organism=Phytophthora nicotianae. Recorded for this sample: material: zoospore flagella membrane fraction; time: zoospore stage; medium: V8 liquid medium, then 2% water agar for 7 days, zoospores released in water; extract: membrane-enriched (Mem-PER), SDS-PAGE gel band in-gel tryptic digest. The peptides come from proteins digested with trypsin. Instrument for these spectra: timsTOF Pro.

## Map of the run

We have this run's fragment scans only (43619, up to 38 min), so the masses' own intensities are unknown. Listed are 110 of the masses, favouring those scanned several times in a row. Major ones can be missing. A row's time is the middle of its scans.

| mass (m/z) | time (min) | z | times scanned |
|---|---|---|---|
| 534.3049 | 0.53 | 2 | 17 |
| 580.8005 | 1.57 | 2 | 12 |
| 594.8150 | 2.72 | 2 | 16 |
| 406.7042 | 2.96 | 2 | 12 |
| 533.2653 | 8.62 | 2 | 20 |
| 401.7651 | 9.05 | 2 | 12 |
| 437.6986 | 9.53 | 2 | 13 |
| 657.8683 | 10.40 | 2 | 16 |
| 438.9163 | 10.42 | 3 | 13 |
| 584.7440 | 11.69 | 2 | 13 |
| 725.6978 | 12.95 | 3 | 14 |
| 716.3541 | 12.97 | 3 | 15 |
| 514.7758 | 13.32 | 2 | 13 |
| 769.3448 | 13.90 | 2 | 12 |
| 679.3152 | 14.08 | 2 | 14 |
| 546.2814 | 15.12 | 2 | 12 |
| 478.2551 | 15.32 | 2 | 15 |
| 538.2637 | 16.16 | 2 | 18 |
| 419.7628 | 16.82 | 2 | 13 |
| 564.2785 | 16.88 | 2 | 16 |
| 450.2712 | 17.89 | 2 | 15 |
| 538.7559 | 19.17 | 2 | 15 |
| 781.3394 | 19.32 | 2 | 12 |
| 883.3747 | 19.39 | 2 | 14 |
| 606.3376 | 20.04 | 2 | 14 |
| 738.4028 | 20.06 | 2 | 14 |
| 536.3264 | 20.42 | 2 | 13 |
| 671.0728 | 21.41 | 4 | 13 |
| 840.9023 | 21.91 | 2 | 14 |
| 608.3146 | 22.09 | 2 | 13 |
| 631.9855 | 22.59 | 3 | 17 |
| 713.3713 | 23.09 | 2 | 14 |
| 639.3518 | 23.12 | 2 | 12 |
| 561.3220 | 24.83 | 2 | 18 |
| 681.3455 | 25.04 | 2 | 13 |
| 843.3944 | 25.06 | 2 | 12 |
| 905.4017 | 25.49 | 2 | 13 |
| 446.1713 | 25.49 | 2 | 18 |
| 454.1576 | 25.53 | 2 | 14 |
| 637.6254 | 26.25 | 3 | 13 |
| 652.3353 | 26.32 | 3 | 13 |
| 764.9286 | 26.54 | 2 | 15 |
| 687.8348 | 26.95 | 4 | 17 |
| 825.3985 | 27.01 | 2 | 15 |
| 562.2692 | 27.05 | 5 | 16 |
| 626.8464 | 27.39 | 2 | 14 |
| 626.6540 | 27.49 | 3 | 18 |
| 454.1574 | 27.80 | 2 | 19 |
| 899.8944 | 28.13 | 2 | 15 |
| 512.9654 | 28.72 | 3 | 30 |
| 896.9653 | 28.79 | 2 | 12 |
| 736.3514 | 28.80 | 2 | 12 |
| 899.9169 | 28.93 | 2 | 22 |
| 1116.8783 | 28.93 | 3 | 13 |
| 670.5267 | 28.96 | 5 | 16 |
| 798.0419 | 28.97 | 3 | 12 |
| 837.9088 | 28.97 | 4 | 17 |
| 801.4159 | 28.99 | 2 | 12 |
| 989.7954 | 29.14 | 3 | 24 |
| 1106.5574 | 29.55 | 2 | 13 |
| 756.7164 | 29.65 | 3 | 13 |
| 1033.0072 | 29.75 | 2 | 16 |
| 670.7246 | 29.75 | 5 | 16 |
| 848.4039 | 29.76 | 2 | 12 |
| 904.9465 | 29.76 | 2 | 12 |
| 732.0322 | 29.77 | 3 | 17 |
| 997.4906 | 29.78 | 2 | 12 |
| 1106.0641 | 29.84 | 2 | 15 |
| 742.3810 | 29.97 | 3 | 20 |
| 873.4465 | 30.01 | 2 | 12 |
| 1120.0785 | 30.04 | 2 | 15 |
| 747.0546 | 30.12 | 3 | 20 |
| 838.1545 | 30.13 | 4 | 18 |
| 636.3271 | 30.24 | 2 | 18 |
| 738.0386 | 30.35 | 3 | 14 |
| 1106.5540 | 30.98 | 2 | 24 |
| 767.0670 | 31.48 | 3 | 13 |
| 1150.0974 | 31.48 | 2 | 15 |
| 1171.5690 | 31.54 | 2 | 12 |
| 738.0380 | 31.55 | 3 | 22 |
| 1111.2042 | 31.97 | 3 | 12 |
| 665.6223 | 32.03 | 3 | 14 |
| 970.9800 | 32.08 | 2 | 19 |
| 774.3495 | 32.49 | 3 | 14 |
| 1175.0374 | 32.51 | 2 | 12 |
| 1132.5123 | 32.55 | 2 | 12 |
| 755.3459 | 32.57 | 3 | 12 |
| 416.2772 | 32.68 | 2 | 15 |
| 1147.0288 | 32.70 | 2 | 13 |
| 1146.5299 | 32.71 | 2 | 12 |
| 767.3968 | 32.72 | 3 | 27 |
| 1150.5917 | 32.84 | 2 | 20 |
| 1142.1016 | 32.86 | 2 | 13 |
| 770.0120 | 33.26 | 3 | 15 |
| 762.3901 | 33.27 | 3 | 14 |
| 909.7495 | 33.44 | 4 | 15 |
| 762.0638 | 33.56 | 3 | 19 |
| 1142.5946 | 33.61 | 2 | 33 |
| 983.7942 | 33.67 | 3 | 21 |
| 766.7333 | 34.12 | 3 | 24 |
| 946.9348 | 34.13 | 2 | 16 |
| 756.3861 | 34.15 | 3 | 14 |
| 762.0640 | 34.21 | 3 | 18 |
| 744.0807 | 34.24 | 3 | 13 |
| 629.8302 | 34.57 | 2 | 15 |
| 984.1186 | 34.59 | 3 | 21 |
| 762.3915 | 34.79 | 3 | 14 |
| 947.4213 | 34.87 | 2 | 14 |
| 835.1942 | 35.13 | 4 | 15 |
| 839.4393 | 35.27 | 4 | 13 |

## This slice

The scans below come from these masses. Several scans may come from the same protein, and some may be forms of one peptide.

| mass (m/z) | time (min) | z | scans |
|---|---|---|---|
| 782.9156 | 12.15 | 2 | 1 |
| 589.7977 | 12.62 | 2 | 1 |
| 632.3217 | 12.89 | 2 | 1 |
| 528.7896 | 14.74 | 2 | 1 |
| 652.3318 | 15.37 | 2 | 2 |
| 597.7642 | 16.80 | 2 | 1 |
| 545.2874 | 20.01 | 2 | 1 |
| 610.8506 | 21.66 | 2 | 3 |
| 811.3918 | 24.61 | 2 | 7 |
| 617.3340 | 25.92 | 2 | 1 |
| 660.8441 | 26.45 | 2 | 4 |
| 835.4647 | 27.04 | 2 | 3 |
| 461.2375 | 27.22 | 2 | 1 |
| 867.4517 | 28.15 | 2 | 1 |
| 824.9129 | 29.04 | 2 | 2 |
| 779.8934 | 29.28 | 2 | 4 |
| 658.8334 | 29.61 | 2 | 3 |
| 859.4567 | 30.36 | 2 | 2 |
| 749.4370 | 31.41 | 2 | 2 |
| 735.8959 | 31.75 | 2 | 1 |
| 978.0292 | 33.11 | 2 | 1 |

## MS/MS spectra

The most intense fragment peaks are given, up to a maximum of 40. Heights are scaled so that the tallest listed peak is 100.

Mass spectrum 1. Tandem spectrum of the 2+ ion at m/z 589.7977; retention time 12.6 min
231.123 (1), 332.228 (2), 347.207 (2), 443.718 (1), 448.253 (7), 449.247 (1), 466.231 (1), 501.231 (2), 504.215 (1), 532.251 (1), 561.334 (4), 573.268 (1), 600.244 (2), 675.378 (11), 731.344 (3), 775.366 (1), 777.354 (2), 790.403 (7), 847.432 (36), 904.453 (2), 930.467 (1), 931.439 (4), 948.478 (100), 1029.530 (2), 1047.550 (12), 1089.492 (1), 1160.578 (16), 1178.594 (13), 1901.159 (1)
Peptide call: MVTGDNITTAR
Certainty: near certain, 99%
What each peak is: 948.478 -> y9 | 847.432 -> y8 | 1178.594 -> precursor | 1047.550 -> y10 | 675.378 -> y6 | 790.403 -> y7 | 448.253 -> y4 | 561.334 -> y5 | 731.344 -> b7 | 1029.530 -> y10-H2O | 347.207 -> y3 | 600.244 -> b6-H2O | 504.215 -> b5 | 466.231 -> y9-NH3²⁺ | 930.467 -> y9-H2O

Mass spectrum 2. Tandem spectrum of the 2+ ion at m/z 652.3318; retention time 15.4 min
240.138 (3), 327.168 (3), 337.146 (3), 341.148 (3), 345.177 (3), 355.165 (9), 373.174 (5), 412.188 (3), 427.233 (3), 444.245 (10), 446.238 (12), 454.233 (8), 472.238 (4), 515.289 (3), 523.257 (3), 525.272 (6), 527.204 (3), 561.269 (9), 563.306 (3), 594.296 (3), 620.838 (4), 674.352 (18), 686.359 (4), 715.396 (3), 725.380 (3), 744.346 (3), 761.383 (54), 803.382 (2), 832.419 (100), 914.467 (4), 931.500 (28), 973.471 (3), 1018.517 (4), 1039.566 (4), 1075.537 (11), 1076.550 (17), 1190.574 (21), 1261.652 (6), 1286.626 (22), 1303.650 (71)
Peptide call: LDGSVASLDGNQK
Certainty: near certain, 99%
What each peak is: 832.419 -> y8 | 1303.650 -> precursor | 761.383 -> y7 | 931.500 -> y9 | 1190.574 -> y12 | 674.352 -> y6 | 446.238 -> y4 | 1075.537 -> y11 | 444.245 -> a5 | 561.269 -> y5 | 355.165 -> b4-H2O | 454.233 -> b5-H2O | 525.272 -> b6-H2O | 373.174 -> b4 | 1018.517 -> y10 | 472.238 -> b5 | 914.467 -> y9-NH3 | 744.346 -> y7-NH3 | 725.380 -> b8-H2O | 345.177 -> a4

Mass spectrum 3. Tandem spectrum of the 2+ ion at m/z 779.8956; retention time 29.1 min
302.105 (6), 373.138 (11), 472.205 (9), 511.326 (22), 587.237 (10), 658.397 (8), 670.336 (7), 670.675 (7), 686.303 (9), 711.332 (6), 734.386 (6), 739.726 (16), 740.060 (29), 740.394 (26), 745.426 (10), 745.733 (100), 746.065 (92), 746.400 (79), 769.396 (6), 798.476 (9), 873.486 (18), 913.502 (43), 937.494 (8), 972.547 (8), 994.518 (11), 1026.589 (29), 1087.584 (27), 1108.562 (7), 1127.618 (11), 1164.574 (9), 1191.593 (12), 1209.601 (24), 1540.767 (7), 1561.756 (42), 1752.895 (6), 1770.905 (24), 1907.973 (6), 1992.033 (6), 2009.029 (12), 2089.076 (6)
Peptide call: DADAVDVQSFPPVAK
Certainty: near certain, 99%
What each peak is: 1087.584 -> y10 | 511.326 -> y5 | 873.486 -> y8 | 373.138 -> b4 | 745.426 -> y7 | 587.237 -> b6 | 686.303 -> b7 | 472.205 -> b5 | 972.547 -> y9 | 658.397 -> y6

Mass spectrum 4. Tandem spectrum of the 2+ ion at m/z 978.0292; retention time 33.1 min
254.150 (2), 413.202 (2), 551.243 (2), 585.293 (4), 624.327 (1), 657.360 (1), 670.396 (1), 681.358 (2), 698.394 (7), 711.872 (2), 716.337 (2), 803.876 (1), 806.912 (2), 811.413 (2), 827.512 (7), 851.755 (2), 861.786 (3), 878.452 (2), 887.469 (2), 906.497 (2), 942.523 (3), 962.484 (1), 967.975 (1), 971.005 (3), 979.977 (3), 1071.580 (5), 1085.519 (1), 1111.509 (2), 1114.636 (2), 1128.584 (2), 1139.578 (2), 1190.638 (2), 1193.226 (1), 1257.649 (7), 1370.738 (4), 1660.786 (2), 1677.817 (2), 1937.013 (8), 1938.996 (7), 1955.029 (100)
Peptide call: LSAANQIWEDGPTNVVLK
Certainty: very likely, 90%
What each peak is: 1955.029 -> precursor | 827.512 -> y8 | 698.394 -> b7 | 1257.649 -> y11 | 1071.580 -> y10 | 585.293 -> b6 | 1370.738 -> y12 | 942.523 -> y9 | 806.912 -> y14²⁺ | 1677.817 -> b16-H2O | 254.150 -> b3-H2O | 1111.509 -> b10-NH3 | 681.358 -> b7-NH3

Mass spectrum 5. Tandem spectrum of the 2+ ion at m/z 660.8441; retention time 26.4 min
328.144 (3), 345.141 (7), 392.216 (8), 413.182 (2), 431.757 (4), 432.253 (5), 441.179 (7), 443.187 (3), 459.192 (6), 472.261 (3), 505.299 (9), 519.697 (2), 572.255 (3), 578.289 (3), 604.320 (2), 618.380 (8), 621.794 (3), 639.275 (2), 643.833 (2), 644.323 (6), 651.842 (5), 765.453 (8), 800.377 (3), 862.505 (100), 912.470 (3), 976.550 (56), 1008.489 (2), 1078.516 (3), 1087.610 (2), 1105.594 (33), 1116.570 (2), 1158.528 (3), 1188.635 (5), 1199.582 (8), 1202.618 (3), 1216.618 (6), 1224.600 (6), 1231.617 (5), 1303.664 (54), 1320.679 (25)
Peptide call: NTENPFLLSGTK
Certainty: near certain, 99%
What each peak is: 862.505 -> y8 | 976.550 -> y9 | 1105.594 -> y10 | 1320.679 -> precursor | 505.299 -> y5 | 618.380 -> y6 | 392.216 -> y4 | 765.453 -> y7 | 345.141 -> b3 | 441.179 -> b4-H2O | 1188.635 -> y11-H2O | 651.842 -> precursor-H2O²⁺ | 431.757 -> y8²⁺

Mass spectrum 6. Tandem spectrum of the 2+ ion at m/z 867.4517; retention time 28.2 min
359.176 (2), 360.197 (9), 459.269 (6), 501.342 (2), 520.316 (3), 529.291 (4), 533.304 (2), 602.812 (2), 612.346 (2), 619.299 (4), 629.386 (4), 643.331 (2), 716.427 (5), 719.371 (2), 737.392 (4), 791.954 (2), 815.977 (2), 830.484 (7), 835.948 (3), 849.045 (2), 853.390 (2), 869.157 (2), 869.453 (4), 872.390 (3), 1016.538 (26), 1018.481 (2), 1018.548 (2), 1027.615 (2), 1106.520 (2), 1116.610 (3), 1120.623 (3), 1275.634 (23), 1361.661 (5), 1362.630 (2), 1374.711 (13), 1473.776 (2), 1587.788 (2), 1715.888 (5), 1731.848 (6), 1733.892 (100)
Peptide call: M[Oxidation]LVVC[Carbamidomethyl]VGENSQAGIIK
Certainty: near certain, 99%
What each peak is: 1733.892 -> precursor | 1016.538 -> y10 | 1275.634 -> y12 | 1374.711 -> y13 | 360.197 -> b3 | 830.484 -> y8 | 459.269 -> b4 | 716.427 -> y7 | 737.392 -> y14²⁺ | 619.299 -> b5 | 629.386 -> y6 | 1473.776 -> y14 | 359.176 -> int VVC[Carbamidomethyl] | 501.342 -> y5 | 1587.788 -> b15 | 1018.481 -> b9

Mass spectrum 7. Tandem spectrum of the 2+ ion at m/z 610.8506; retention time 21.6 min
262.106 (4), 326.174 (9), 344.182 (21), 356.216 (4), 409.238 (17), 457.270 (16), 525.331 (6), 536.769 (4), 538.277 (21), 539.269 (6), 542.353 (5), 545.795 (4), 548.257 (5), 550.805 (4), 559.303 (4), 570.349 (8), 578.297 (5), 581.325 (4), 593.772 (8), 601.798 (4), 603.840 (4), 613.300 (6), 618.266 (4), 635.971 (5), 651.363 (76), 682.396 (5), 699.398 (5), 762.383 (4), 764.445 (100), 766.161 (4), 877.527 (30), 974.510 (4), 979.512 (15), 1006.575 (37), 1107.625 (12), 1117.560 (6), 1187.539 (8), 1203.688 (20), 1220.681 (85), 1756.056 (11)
Peptide call: LTEIILEPHR
Certainty: near certain, 99%
What each peak is: 764.445 -> y6 | 651.363 -> y5 | 1006.575 -> y8 | 877.527 -> y7 | 538.277 -> y4 | 344.182 -> b3 | 409.238 -> y3 | 457.270 -> b4 | 1107.625 -> y9 | 326.174 -> b3-H2O | 570.349 -> b5 | 545.795 -> y9-NH3²⁺

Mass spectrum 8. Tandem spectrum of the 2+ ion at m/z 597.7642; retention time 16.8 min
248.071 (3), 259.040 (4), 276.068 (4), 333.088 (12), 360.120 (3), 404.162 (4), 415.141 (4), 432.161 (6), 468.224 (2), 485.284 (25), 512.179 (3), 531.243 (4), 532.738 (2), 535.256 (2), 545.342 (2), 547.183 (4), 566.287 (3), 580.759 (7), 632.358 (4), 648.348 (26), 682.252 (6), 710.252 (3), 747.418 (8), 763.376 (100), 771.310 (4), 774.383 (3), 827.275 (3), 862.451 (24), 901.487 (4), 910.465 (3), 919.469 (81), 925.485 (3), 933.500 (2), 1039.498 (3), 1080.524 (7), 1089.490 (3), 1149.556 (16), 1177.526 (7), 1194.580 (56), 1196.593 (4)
Peptide call: DC[Carbamidomethyl]GVDYPNVR
Certainty: near certain, 99%
What each peak is: 763.376 -> y6 | 919.469 -> y8 | 648.348 -> y5 | 485.284 -> y4 | 862.451 -> y7 | 333.088 -> b3 | 432.161 -> b4 | 682.252 -> a6 | 276.068 -> b2 | 531.243 -> y9-H2O²⁺ | 547.183 -> b5 | 404.162 -> a4 | 248.071 -> a2 | 710.252 -> b6

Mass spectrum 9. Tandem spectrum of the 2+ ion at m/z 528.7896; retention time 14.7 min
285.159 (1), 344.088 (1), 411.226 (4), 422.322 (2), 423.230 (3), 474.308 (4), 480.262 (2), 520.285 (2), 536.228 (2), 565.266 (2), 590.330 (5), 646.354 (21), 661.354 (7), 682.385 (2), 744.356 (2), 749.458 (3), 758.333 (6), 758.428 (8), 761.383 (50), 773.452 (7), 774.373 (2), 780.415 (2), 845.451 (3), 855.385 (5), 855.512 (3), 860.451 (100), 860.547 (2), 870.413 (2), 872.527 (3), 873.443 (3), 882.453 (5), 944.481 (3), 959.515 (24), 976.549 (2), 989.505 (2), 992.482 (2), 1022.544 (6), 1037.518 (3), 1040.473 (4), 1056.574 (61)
Peptide call: PVVDGDVVTR
Certainty: near certain, 99%
What each peak is: 860.451 -> y8 | 1056.574 -> precursor | 761.383 -> y7 | 959.515 -> y9 | 646.354 -> y6 | 882.453 -> b9 | 411.226 -> b4 | 474.308 -> y4 | 744.356 -> y7-NH3 | 565.266 -> b6-H2O | 480.262 -> y9²⁺

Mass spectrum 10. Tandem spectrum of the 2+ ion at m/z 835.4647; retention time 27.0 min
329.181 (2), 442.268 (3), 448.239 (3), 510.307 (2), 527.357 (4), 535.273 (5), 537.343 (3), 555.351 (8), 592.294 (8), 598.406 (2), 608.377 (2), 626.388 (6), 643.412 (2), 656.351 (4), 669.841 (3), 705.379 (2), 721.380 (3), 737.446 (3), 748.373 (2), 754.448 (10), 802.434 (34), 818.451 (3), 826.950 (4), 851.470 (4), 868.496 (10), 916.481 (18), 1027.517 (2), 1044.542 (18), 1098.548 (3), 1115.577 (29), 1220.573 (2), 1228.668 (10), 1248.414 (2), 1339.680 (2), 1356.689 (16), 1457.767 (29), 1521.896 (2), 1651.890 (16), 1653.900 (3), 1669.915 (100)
Peptide call: LVTQLAQNPLGSTEAK
Certainty: near certain, 99%
What each peak is: 1669.915 -> precursor | 802.434 -> y8 | 1115.577 -> y11 | 1457.767 -> y14 | 916.481 -> y9 | 1044.542 -> y10 | 1228.668 -> y12 | 754.448 -> b7 | 868.496 -> b8 | 592.294 -> y6 | 555.351 -> b5 | 626.388 -> b6 | 535.273 -> y5 | 851.470 -> b8-NH3 | 527.357 -> a5 | 826.950 -> precursor-NH3²⁺ | 448.239 -> y4 | 442.268 -> b4 | 1098.548 -> y11-NH3 | 537.343 -> b5-H2O | 1027.517 -> y10-NH3 | 608.377 -> b6-H2O | 1339.680 -> y13-NH3 | 705.379 -> y7 | 329.181 -> y3-H2O

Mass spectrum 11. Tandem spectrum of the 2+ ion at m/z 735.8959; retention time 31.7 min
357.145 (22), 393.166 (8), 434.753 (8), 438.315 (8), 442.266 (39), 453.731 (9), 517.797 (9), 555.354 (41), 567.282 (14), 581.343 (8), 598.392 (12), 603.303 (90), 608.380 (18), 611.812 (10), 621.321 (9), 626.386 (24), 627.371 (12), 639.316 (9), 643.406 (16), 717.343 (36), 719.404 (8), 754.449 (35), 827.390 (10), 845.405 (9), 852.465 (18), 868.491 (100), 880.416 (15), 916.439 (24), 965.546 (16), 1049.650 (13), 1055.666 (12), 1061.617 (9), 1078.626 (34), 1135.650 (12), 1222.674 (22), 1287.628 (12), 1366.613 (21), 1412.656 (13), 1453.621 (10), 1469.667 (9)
Against scan 10, the neutral mass is about 199.14 Da lighter. Shared peaks include scan 10's b4, b5, b6, b7 and b8. Shifted by that mass: scan 10's y6 to 393.166 (y4 here), y8 to 603.303 (y6 here), y9 to 717.343 (y7 here), y10 to 845.405 (y8 here), y11 to 916.439 (y9 here).
Peptide call: LVTQLAQNPLGSTE
Certainty: near certain, 99%
What each peak is: 868.491 -> b8 | 603.303 -> y6 | 555.354 -> b5 | 442.266 -> b4 | 717.343 -> y7 | 754.449 -> b7 | 1078.626 -> b10 | 626.386 -> b6 | 916.439 -> y9 | 1222.674 -> b12 | 608.380 -> b6-H2O | 965.546 -> b9 | 598.392 -> a6 | 1135.650 -> b11 | 827.390 -> y8-H2O | 845.405 -> y8 | 1061.617 -> b10-NH3 | 393.166 -> y4

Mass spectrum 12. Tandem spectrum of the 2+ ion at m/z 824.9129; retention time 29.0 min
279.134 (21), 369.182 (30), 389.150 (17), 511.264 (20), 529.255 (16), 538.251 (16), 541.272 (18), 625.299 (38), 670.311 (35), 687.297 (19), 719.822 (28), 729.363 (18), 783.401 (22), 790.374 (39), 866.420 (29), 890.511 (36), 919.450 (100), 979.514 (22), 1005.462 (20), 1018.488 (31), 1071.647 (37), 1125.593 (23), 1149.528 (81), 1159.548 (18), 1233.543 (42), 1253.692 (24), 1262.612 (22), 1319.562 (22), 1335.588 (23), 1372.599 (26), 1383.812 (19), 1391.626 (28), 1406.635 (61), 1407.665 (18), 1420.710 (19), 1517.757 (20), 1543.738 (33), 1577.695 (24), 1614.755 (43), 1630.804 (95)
Peptide call: VLDGNGNIIQSEFDK
Certainty: toss-up, 60%
What each peak is: 670.311 -> b7 | 866.420 -> y7 | 783.401 -> b8 | 979.514 -> y8 | 538.251 -> y4

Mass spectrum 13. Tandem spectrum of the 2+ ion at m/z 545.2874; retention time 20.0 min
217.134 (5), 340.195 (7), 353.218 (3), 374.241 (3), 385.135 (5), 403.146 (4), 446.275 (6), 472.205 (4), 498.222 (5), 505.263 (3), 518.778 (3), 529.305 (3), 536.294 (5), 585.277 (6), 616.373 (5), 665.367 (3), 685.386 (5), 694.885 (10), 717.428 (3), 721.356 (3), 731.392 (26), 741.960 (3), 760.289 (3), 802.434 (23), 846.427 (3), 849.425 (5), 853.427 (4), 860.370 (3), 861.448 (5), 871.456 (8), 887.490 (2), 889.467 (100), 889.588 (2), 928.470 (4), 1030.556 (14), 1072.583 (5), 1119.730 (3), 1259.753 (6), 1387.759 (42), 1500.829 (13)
Peptide call: SLSADEIINK
Certainty: very likely, 90%
What each peak is: 889.467 -> y8 | 731.392 -> y6 | 802.434 -> y7 | 871.456 -> y8-H2O | 616.373 -> y5 | 536.294 -> precursor-H2O²⁺ | 403.146 -> int SADE | 374.241 -> y3
Probable second peptide in the scan: MLGATKPSESALGTIR (3+), giving 446.275 -> y4 | 717.428 -> y7 | 1030.556 -> y10 | 1387.759 -> y14

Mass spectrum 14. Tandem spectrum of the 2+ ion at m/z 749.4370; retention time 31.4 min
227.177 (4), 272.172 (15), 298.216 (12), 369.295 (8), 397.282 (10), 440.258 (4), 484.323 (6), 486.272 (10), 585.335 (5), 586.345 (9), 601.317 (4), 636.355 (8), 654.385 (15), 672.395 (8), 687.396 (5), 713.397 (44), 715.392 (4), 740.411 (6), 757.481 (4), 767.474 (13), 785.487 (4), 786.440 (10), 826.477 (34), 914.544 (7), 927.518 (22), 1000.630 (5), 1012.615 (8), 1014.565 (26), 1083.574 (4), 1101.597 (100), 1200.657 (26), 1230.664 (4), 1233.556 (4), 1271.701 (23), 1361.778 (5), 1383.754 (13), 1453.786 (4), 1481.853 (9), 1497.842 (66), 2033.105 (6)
Peptide call: LLAVSSTIQVVDPR
Certainty: near certain, 99%
What each peak is: 1101.597 -> y10 | 713.397 -> y6 | 826.477 -> y7 | 1014.565 -> y9 | 1200.657 -> y11 | 1271.701 -> y12 | 927.518 -> y8 | 654.385 -> b7-H2O | 272.172 -> y2 | 767.474 -> b8-H2O | 298.216 -> b3 | 486.272 -> y4 | 397.282 -> b4 | 636.355 -> y12²⁺ | 1012.615 -> b10 | 672.395 -> b7 | 585.335 -> y5 | 757.481 -> a8 | 1083.574 -> y10-H2O | 785.487 -> b8 | 227.177 -> b2

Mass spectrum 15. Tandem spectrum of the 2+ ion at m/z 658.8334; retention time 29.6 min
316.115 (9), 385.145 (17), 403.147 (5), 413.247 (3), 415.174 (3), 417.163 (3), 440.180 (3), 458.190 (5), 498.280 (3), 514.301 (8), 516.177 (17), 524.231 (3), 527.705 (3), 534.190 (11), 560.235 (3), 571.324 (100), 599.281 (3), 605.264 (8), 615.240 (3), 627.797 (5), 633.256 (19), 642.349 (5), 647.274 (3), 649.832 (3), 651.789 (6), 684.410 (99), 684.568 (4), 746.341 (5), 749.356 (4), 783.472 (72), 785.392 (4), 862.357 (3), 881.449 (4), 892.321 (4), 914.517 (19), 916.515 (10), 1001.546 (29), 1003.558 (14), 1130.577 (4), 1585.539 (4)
Peptide call: DAESMVIGPIER
Certainty: near certain, 99%
What each peak is: 571.324 -> y5 | 684.410 -> y6 | 783.472 -> y7 | 1001.546 -> y9 | 914.517 -> y8 | 633.256 -> b6 | 516.177 -> b5-H2O | 534.190 -> b5 | 316.115 -> b3 | 514.301 -> y4 | 605.264 -> a6 | 746.341 -> b7 | 403.147 -> b4 | 1130.577 -> y10 | 649.832 -> precursor-H2O²⁺ | 615.240 -> b6-H2O

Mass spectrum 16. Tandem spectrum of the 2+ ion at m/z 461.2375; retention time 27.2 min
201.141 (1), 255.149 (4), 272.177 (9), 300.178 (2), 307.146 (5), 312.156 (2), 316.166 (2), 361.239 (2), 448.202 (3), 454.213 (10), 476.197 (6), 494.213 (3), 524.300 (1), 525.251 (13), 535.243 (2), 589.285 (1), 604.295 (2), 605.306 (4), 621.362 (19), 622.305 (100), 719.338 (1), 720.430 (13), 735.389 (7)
Peptide call: WLPAFC[Carbamidomethyl]K
Certainty: near certain, 99%
What each peak is: 622.305 -> y5 | 525.251 -> y4 | 454.213 -> y3 | 272.177 -> a2 | 735.389 -> y6 | 476.197 -> int PAFC[Carbamidomethyl] | 307.146 -> y2 | 316.166 -> int PAF

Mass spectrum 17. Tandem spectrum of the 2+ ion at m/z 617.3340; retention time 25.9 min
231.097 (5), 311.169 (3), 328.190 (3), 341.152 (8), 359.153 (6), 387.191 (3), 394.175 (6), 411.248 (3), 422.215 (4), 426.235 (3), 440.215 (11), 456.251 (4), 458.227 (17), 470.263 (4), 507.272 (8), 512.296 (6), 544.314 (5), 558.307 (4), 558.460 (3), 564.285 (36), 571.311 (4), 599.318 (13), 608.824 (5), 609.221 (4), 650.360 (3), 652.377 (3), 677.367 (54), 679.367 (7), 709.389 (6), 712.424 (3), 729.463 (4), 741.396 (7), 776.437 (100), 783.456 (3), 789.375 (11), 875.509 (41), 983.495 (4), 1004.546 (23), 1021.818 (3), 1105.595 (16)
Peptide call: GATEVVLGLC[Carbamidomethyl]SK
Certainty: near certain, 99%
What each peak is: 776.437 -> y7 | 677.367 -> y6 | 875.509 -> y8 | 564.285 -> y5 | 1004.546 -> y9 | 458.227 -> b5 | 1105.595 -> y10 | 440.215 -> b5-H2O | 341.152 -> b4-H2O | 359.153 -> b4 | 709.389 -> b8-H2O | 394.175 -> y3 | 231.097 -> int TE | 608.824 -> precursor-NH3²⁺ | 328.190 -> int EVV | 652.377 -> b7-H2O

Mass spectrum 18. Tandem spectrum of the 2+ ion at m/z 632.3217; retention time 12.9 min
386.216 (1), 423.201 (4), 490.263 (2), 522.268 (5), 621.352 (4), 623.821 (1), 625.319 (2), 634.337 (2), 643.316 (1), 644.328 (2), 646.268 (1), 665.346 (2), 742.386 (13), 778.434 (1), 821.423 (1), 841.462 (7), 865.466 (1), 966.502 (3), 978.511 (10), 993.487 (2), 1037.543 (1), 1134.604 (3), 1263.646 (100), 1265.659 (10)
Peptide call: [Acetyl]-SGVHVVAEGNPR
Certainty: very likely, 90%
What each peak is: 1263.646 -> precursor | 742.386 -> y7 | 978.511 -> y9 | 841.462 -> y8 | 522.268 -> b5 | 423.201 -> b4 | 1134.604 -> y11 | 623.821 -> precursor-NH3²⁺ | 643.316 -> y6 | 821.423 -> b8 | 386.216 -> y3

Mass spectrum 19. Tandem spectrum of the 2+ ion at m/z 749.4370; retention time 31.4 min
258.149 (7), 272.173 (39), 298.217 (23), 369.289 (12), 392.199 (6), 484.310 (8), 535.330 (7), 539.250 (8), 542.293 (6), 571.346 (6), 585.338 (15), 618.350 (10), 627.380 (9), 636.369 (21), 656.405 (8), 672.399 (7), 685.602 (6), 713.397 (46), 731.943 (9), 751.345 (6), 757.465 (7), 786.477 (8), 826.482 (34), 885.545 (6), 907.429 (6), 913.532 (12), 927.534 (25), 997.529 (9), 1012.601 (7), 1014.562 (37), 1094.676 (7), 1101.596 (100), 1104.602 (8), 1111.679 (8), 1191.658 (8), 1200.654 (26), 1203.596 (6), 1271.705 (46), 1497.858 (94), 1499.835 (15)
Same precursor as scan 14 and at about the same time. Recurring here: scan 14's y5, y6, y7, y8, y9, y10, y11 and y12.
Peptide call: LLAVSSTIQVVDPR
Certainty: near certain, 99%
What each peak is: 1101.596 -> y10 | 713.397 -> y6 | 1271.705 -> y12 | 272.173 -> y2 | 1014.562 -> y9 | 826.482 -> y7 | 1200.654 -> y11 | 927.534 -> y8 | 298.217 -> b3 | 585.338 -> y5 | 913.532 -> b9 | 997.529 -> y9-NH3 | 484.310 -> b5 | 1111.679 -> b11 | 672.399 -> b7 | 1012.601 -> b10 | 885.545 -> a9 | 571.346 -> b6 | 542.293 -> y10-H2O²⁺

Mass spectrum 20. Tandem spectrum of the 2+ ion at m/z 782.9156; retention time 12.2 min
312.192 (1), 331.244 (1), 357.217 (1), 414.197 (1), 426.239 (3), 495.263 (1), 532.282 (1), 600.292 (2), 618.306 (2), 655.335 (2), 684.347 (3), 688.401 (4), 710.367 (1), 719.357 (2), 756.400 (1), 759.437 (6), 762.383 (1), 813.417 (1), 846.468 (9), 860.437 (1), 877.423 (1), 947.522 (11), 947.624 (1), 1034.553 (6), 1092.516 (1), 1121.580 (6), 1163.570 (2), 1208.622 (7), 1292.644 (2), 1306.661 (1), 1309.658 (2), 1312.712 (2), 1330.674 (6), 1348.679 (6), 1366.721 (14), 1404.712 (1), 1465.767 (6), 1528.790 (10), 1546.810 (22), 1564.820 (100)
Peptide call: VVGTSSSTSASQAAALK
Certainty: near certain, 99%
What each peak is: 1564.820 -> precursor | 947.522 -> y10 | 846.468 -> y9 | 1208.622 -> y13 | 1121.580 -> y12 | 1348.679 -> y15-H2O | 1465.767 -> y16 | 1034.553 -> y11 | 759.437 -> y8 | 688.401 -> y7 | 426.239 -> b5-H2O | 1163.570 -> b13 | 600.292 -> b7-H2O | 655.335 -> y14²⁺ | 618.306 -> b7 | 1292.644 -> y14-NH3 | 719.357 -> b8 | 1309.658 -> y14 | 877.423 -> b10 | 357.217 -> b4 | 1092.516 -> b12

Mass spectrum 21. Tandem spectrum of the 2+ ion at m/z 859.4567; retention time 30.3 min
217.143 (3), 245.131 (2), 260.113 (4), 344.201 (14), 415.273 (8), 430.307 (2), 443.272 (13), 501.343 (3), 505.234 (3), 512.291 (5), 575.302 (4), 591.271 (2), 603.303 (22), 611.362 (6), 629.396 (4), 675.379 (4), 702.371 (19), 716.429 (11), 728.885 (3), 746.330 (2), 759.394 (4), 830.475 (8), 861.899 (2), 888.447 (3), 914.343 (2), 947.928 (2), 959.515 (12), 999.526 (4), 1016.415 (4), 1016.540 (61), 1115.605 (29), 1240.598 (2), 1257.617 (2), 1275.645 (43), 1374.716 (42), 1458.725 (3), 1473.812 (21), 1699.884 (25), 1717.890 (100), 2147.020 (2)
Relative to scan 6, the neutral mass is about 15.99 Da lighter. The peaks in common include that scan's y5, y6, y7, y8, y10, y12 and y13. Moved by the same mass: scan 6's b3 to 344.201, b4 to 443.272, b5 to 603.303.
Peptide call: MLVVC[Carbamidomethyl]VGENSQAGIIK
Certainty: near certain, 99%
What each peak is: 1016.540 -> y10 | 1275.645 -> y12 | 1374.716 -> y13 | 1115.605 -> y11 | 603.303 -> b5 | 702.371 -> b6 | 344.201 -> b3 | 443.272 -> b4 | 959.515 -> y9 | 716.429 -> y7 | 415.273 -> a4 | 830.475 -> y8 | 999.526 -> y10-NH3 | 629.396 -> y6 | 759.394 -> b7 | 728.885 -> y14-NH3²⁺ | 888.447 -> b8 | 501.343 -> y5 | 1458.725 -> b14 | 245.131 -> b2 | 430.307 -> y4 | 1257.617 -> y12-H2O

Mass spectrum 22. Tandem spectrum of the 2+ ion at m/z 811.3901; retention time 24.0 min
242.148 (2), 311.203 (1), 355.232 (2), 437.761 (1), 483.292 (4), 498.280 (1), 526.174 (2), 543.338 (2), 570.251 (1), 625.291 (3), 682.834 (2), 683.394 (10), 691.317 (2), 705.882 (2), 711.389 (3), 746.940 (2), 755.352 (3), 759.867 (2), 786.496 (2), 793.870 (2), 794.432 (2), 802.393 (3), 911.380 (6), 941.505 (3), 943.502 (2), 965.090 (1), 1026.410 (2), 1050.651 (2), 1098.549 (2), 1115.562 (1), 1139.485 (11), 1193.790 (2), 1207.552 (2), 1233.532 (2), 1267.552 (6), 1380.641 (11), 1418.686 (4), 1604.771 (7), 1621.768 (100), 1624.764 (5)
Peptide call: LQLQLDTM[Oxidation]DGDAASK
Certainty: very likely, 90%
What each peak is: 1621.768 -> precursor | 1139.485 -> y11 | 1380.641 -> y13 | 911.380 -> y9 | 1267.552 -> y12 | 483.292 -> b4 | 802.393 -> precursor-H2O²⁺ | 355.232 -> b3 | 242.148 -> b2 | 1026.410 -> y10 | 794.432 -> b7-H2O | 570.251 -> y11²⁺

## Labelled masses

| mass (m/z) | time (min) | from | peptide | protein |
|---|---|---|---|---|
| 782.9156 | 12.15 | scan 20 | VVGTSSSTSASQAAALK | Voltage-gated Ion Channel (VIC) Superfamily (W2IPR5) |
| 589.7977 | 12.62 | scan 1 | MVTGDNITTAR | Calcium-transporting ATPase (A0A0W8DZR8) |
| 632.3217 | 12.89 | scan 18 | [Acetyl]-SGVHVVAEGNPR | Knr4/Smi1-like domain-containing protein (W2ML63) |
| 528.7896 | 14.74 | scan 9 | PVVDGDVVTR | Reticulon-4-interacting protein 1 (W2K775) |
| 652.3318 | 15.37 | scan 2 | LDGSVASLDGNQK | Calcium-transporting ATPase (A0A0W8DZR8) |
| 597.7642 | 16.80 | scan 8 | DC[Carbamidomethyl]GVDYPNVR | Calcium-transporting ATPase (A0A0W8DZR8) |
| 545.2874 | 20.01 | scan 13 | SLSADEIINK | Knr4/Smi1-like domain-containing protein (W2ML63) |
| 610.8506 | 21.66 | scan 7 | LTEIILEPHR | Reticulon-4-interacting protein 1 (W2K775) |
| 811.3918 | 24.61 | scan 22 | LQLQLDTM[Oxidation]DGDAASK | Reticulon-4-interacting protein 1 (W2K775) |
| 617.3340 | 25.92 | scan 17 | GATEVVLGLC[Carbamidomethyl]SK | Calcium-transporting ATPase (A0A0W8DZR8) |
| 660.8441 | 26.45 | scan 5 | NTENPFLLSGTK | Calcium-transporting ATPase (A0A0W8DZR8) |
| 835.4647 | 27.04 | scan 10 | LVTQLAQNPLGSTEAK | Voltage-gated Ion Channel (VIC) Superfamily (W2IPR5) |
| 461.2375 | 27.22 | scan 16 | WLPAFC[Carbamidomethyl]K | Calcium-transporting ATPase (A0A0W8DZR8) |
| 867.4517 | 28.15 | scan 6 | M[Oxidation]LVVC[Carbamidomethyl]VGENSQAGIIK | Calcium-transporting ATPase (A0A0W8DZR8) |
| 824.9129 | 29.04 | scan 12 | VLDGNGNIIQSEFDK (uncertain) | Calcium-transporting ATPase (A0A0W8DZR8), if the peptide is right |
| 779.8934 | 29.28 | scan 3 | DADAVDVQSFPPVAK | Calcium-transporting ATPase (A0A0W8DZR8) |
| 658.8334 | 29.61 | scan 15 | DAESMVIGPIER | Voltage-gated Ion Channel (VIC) Superfamily (W2IPR5) |
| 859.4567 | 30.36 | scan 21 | MLVVC[Carbamidomethyl]VGENSQAGIIK | Calcium-transporting ATPase (A0A0W8DZR8) |
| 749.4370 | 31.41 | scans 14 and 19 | LLAVSSTIQVVDPR | Reticulon-4-interacting protein 1 (W2K775) |
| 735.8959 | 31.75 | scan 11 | LVTQLAQNPLGSTE | Voltage-gated Ion Channel (VIC) Superfamily (W2IPR5) |
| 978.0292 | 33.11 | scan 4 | LSAANQIWEDGPTNVVLK | Voltage-gated Ion Channel (VIC) Superfamily (W2IPR5) |

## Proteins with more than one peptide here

- Scans 1, 2, 3, 5, 6, 8, 16, 17 and 21: 8 peptides of Calcium-transporting ATPase (AM587_10007130, A0A0W8DZR8). These scans cover residues 220-231, 239-254, 501-510, 545-556, 560-572, 649-659 and 1013-1034 of its 1048 residues. Scan 12 may belong here too.
- Scans 4, 10, 11, 15 and 20: 5 peptides of Voltage-gated Ion Channel (VIC) Superfamily (AM587_10007864, W2IPR5). These scans cover residues 169-185, 444-455, 459-474 and 838-855 of its 883 residues.
- Scans 7, 9, 14, 19 and 22: 4 peptides of Reticulon-4-interacting protein 1 (AM587_10013034, W2K775). These scans cover residues 60-74, 97-106, 121-134 and 158-167 of its 177 residues.
- Scans 13 and 18: 2 peptides of Knr4/Smi1-like domain-containing protein (L914_16907, W2ML63). These scans cover residues 2-13 and 82-91 of its 174 residues.